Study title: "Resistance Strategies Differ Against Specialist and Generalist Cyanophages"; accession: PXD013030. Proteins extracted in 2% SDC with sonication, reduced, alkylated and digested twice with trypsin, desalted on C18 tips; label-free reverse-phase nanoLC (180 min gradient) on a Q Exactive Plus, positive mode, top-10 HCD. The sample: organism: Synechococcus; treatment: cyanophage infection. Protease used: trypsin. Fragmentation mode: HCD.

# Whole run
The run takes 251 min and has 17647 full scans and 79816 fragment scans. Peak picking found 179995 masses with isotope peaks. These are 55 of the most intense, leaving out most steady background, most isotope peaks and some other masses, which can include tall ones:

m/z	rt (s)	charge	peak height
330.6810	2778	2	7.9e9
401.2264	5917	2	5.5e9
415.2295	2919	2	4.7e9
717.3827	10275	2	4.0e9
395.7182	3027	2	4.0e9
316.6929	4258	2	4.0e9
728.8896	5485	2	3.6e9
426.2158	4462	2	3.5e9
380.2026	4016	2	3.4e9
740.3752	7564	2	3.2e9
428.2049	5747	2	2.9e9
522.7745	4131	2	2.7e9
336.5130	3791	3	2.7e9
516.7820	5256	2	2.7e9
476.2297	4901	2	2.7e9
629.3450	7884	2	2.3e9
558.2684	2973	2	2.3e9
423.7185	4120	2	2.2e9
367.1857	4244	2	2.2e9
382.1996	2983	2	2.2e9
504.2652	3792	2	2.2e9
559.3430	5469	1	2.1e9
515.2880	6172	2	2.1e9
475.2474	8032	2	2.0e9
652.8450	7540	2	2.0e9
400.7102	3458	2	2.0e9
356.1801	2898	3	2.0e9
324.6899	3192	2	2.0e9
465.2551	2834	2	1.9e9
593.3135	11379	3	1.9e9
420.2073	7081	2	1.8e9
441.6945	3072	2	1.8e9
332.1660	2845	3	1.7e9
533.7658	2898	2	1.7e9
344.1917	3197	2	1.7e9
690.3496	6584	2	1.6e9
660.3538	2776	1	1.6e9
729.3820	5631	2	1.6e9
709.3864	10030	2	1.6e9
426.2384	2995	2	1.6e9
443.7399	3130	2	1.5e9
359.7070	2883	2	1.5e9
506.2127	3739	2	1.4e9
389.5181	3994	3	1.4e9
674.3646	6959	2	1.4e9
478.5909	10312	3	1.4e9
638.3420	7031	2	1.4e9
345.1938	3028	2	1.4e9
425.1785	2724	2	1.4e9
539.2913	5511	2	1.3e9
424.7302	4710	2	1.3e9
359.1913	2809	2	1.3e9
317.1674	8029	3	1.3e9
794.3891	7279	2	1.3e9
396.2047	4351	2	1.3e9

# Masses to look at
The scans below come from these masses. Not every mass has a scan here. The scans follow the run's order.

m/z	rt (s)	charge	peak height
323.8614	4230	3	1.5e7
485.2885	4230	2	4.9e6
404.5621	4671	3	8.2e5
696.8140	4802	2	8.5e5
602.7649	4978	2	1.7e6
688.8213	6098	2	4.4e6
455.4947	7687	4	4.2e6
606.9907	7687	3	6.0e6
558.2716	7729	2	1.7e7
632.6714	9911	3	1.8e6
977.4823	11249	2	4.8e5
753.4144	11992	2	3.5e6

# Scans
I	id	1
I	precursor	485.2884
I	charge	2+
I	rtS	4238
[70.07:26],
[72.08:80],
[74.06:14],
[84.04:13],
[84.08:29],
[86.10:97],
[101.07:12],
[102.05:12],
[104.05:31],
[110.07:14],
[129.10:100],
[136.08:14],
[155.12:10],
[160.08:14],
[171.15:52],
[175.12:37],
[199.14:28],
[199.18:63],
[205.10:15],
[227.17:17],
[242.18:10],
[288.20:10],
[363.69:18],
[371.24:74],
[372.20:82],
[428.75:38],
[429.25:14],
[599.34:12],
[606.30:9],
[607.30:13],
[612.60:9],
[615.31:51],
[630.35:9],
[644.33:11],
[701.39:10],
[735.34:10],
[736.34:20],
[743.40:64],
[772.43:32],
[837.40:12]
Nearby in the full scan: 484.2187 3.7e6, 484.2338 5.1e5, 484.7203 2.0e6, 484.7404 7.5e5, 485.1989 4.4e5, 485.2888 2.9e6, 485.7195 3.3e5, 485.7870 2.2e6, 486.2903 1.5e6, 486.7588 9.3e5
Proposed peptides:
#1 LLKEDPVR 0.98
Annotation:
- 175.12: y1
- 371.24: y3
- 615.31: y5
- 743.40: y6
- 372.20: y6++
- 428.75: y7++
- 227.17: b2
- 599.34: b5
- 363.69: y6-NH3++
- 199.18: a2
- 242.18: int(LK)
- 70.07: Imm-P
- 72.08: Imm-V
- 84.04: Imm-E-H2O
- 84.08: Imm-K-NH3
- 86.10: Imm-L/I
- 102.05: Imm-E

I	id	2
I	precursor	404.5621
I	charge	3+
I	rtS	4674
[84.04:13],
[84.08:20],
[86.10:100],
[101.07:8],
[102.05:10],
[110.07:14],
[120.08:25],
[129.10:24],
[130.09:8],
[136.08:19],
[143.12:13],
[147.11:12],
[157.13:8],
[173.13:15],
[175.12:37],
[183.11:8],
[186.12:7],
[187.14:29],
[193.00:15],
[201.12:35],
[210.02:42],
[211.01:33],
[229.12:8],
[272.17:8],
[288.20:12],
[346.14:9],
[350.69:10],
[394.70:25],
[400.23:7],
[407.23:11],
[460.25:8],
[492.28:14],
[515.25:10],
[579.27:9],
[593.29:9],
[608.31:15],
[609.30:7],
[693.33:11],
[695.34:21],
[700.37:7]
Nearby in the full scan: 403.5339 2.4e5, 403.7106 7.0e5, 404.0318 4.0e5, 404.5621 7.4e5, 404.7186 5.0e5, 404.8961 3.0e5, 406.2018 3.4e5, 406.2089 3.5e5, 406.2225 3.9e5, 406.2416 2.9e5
Proposed peptides: unknown

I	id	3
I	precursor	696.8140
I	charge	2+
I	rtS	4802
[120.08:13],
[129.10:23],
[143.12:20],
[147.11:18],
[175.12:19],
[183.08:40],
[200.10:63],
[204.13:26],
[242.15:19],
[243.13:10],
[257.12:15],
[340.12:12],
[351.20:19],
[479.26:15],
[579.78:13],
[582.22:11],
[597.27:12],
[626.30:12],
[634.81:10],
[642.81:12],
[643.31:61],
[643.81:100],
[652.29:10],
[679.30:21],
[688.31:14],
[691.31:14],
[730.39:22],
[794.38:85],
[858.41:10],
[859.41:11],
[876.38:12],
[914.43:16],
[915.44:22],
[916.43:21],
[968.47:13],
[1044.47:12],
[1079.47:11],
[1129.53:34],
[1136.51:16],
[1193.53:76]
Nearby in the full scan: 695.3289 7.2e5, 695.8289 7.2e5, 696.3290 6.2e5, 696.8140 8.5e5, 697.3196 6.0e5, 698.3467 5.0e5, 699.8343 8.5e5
Proposed peptides:
#1 AQGGGGGNPAM(ox)QFGK 0.90
Annotation:
- 147.11: y1
- 204.13: y2
- 351.20: y3
- 479.26: y4
- 626.30: y5
- 794.38: y7
- 1136.51: y12
- 1193.53: y13
- 597.27: y13++
- 200.10: b2
- 257.12: b3
- 129.10: y1-H2O
- 730.39: y7-CH4SO
- 1129.53: y13-CH4SO
- 183.08: b2-NH3
- 582.22: b8-NH3
- 688.31: prec-NH3++
- 120.08: Imm-F

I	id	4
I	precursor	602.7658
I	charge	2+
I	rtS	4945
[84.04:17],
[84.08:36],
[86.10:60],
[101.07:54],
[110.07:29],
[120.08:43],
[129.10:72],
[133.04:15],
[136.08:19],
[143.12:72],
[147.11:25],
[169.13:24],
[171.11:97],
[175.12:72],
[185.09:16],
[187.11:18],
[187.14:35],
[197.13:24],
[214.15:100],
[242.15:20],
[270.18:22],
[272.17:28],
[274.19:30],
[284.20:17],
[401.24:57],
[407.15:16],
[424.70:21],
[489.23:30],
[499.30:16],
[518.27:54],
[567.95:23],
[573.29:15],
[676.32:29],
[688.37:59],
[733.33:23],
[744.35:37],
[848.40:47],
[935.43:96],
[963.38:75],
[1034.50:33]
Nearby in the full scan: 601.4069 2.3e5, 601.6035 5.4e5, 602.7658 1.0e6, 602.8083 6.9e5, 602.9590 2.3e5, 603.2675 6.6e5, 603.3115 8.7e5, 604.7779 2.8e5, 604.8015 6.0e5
Proposed peptides:
#1 (cam)-ALDDC(cam)SPDVR 0.60
Annotation:
- 175.12: y1
- 274.19: y2
- 573.29: y5
- 733.33: y6
- 963.38: y8
- 242.15: b2
- 101.07: a1
- 214.15: a2
- 86.10: Imm-L/I
- 133.04: Imm-C(cam)

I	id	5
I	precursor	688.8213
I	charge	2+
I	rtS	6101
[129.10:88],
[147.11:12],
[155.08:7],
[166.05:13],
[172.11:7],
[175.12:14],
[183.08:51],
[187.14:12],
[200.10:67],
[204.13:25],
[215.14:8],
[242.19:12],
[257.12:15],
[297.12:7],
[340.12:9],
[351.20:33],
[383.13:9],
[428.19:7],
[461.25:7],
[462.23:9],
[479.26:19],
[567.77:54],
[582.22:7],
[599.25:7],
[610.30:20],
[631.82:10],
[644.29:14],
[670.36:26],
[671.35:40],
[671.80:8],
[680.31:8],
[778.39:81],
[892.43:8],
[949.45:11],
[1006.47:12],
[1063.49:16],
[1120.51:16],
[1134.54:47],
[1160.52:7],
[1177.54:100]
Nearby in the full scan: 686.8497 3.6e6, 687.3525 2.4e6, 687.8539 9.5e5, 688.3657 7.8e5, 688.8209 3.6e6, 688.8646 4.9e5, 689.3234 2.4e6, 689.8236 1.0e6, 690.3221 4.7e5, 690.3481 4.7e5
Compared with scan 3, the neutral mass is about 15.99 Da lighter. The peaks in common include scan 3's b2, b3, y1, y2, y3 and y4. Moved by the same mass: scan 3's y5 to 610.30, y7 to 778.39, y12 to 1120.51, y13 to 1177.54.
Proposed peptides:
#1 AQGGGGGNPAMQFGK 0.99
Annotation:
- 147.11: y1
- 204.13: y2
- 351.20: y3
- 479.26: y4
- 610.30: y5
- 778.39: y7
- 892.43: y8
- 949.45: y9
- 1006.47: y10
- 1063.49: y11
- 1120.51: y12
- 1177.54: y13
- 200.10: b2
- 257.12: b3
- 599.25: b8
- 129.10: y1-H2O
- 461.25: y4-H2O
- 462.23: y4-NH3
- 1160.52: y13-NH3
- 183.08: b2-NH3
- 297.12: b4-NH3
- 582.22: b8-NH3
- 172.11: a2
- 680.31: prec-NH3++
- 428.19: int(PAMQ)

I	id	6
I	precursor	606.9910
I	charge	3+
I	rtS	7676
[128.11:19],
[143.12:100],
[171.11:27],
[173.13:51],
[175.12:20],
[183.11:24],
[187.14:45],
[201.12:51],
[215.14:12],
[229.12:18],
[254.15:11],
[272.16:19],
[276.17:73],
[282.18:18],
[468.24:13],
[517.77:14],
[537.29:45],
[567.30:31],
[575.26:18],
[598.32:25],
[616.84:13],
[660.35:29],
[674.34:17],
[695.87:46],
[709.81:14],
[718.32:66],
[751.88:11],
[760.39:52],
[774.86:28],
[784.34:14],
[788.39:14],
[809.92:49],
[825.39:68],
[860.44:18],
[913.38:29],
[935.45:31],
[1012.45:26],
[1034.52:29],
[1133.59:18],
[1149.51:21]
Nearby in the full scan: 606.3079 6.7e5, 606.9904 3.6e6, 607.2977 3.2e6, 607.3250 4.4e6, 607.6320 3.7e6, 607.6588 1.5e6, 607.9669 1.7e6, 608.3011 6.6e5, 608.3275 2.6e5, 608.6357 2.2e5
Proposed peptides:
#1 VTVEASVVVFNHPQHR 0.99
Annotation:
- 175.12: y1
- 537.29: y4
- 674.34: y5
- 788.39: y6
- 935.45: y7
- 468.24: y7++
- 1034.52: y8
- 517.77: y8++
- 1133.59: y9
- 567.30: y9++
- 616.84: y10++
- 660.35: y11++
- 695.87: y12++
- 760.39: y13++
- 809.92: y14++
- 860.44: y15++
- 201.12: b2
- 183.11: b2-H2O
- 282.18: b3-H2O
- 173.13: a2
- 229.12: int(VE)
Looks chimeric with: GITINTAHVEYETDTR/3 at m/z 607.30, with b2 171.11, b3 272.16, y2 276.17, y6 784.34, y7 913.38, y8 1012.45, y9 1149.51

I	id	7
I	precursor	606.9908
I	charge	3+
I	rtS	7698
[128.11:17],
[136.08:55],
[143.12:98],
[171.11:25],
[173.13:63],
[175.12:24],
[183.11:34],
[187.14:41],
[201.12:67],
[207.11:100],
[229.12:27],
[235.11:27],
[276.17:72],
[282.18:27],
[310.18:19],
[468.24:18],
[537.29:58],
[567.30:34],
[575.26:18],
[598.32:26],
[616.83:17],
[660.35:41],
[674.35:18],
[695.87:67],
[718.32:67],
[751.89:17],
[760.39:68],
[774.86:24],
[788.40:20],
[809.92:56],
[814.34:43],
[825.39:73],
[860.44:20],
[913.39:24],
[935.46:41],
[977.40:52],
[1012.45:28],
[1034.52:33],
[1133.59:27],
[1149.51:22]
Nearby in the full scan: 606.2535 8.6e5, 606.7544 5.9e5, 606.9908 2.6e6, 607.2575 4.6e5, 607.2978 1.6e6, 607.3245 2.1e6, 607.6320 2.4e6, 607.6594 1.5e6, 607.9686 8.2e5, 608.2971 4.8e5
The same precursor as scan 6 and at about the same time. Shared peaks include that scan's y9, y9++, y10++, y11++, y12++, y13++, y14++ and y15++.
Proposed peptides:
#1 VTVEASVVVFNHPQHR 0.99
Annotation:
- 175.12: y1
- 537.29: y4
- 674.35: y5
- 788.40: y6
- 935.46: y7
- 468.24: y7++
- 1034.52: y8
- 1133.59: y9
- 567.30: y9++
- 616.83: y10++
- 660.35: y11++
- 695.87: y12++
- 760.39: y13++
- 809.92: y14++
- 860.44: y15++
- 201.12: b2
- 183.11: b2-H2O
- 282.18: b3-H2O
- 173.13: a2
- 229.12: int(VE)

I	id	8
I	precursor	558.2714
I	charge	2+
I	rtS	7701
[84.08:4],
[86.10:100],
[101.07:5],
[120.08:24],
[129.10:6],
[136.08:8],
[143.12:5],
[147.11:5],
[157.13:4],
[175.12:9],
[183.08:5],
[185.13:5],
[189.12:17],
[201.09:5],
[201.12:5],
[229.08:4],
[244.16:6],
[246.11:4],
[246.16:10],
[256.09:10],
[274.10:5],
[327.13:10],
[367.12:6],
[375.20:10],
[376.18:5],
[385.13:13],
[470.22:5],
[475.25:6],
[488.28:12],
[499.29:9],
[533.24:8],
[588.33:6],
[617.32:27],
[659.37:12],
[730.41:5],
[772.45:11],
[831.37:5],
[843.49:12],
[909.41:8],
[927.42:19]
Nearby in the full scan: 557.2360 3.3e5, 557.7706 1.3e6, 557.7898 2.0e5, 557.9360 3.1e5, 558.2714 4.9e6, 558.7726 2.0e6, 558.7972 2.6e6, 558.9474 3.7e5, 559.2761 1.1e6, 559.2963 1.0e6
Proposed peptides: no confident match

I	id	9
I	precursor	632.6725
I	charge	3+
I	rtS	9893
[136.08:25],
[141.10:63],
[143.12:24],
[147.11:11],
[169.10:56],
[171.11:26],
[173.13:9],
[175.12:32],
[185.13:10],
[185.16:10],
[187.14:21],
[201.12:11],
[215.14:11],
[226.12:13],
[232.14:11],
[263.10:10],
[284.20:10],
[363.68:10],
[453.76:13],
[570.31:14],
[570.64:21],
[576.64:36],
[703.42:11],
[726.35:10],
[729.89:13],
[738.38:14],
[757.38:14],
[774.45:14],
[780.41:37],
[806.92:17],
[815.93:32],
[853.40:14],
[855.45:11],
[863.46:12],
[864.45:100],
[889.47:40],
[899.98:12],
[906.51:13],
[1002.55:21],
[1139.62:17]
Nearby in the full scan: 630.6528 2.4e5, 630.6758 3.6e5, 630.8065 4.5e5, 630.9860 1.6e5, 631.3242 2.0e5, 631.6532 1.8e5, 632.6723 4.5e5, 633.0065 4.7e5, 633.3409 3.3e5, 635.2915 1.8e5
Proposed peptides:
#1 VALVGK(cam)GLTFDSGGYNLK 0.35
Annotation:
- 147.11: y1
- 738.38: y7
- 853.40: y8
- 757.38: y14++
- 806.92: y15++
- 863.46: y16++
- 171.11: b2
- 284.20: b3
- 143.12: a2
- 136.08: Imm-Y

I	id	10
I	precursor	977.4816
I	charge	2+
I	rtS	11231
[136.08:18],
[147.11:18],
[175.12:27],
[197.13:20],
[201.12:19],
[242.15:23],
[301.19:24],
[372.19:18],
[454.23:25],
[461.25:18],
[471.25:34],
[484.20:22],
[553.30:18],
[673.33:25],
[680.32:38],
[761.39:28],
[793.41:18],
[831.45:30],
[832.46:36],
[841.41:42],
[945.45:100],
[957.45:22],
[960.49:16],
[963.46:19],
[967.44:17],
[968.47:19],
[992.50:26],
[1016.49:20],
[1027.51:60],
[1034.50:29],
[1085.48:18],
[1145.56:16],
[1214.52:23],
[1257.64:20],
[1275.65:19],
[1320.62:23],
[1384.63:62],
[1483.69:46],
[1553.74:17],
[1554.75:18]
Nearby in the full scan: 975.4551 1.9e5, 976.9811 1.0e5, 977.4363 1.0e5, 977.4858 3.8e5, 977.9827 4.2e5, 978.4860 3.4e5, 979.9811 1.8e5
Proposed peptides:
#1 SLGNVVGLEEDPLSM(ox)YSK 0.90
Annotation:
- 147.11: y1
- 841.41: y7
- 1085.48: y9
- 1214.52: y10
- 1384.63: y12
- 1483.69: y13
- 201.12: b2
- 372.19: b4
- 471.25: b5
- 1320.62: y12-CH4SO
- 454.23: b5-NH3
- 553.30: b6-NH3
- 968.47: prec-H2O++
- 136.08: Imm-Y

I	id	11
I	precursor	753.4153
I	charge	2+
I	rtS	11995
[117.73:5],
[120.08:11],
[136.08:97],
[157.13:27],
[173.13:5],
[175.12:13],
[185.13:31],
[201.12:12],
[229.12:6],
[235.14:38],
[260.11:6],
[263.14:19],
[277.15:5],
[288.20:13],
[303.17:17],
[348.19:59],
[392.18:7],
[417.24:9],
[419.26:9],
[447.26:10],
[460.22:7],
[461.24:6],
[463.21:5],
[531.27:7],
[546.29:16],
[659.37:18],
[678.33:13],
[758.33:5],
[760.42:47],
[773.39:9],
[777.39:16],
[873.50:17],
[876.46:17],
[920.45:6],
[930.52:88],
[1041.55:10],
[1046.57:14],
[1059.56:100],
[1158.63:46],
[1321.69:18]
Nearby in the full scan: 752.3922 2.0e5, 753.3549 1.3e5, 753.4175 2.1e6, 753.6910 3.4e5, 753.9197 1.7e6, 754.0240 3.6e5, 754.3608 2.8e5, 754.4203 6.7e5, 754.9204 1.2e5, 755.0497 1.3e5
Proposed peptides:
#1 ALYVEGLTIEELR 0.99
Annotation:
- 175.12: y1
- 288.20: y2
- 417.24: y3
- 546.29: y4
- 659.37: y5
- 760.42: y6
- 873.50: y7
- 930.52: y8
- 1059.56: y9
- 1158.63: y10
- 1321.69: y11
- 185.13: b2
- 348.19: b3
- 447.26: b4
- 1041.55: y9-H2O
- 157.13: a2
- 419.26: a4
- 201.12: int(VE-CO)
- 229.12: int(VE)
- 235.14: int(YV-CO)
- 263.14: int(YV)
- 277.15: int(LY)
- 392.18: int(YVE)
- 136.08: Imm-Y

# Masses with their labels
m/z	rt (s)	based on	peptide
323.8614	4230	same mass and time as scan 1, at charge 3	LLKEDPVR
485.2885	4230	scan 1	LLKEDPVR
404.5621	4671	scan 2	not assigned
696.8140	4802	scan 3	AQGGGGGNPAM(ox)QFGK
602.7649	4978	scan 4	(cam)-ALDDC(cam)SPDVR (uncertain)
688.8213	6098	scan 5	AQGGGGGNPAMQFGK
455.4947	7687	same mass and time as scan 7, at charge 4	VTVEASVVVFNHPQHR
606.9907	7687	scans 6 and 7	VTVEASVVVFNHPQHR
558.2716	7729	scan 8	not assigned
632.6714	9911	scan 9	VALVGK(cam)GLTFDSGGYNLK (only a guess)
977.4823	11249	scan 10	SLGNVVGLEEDPLSM(ox)YSK
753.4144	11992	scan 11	ALYVEGLTIEELR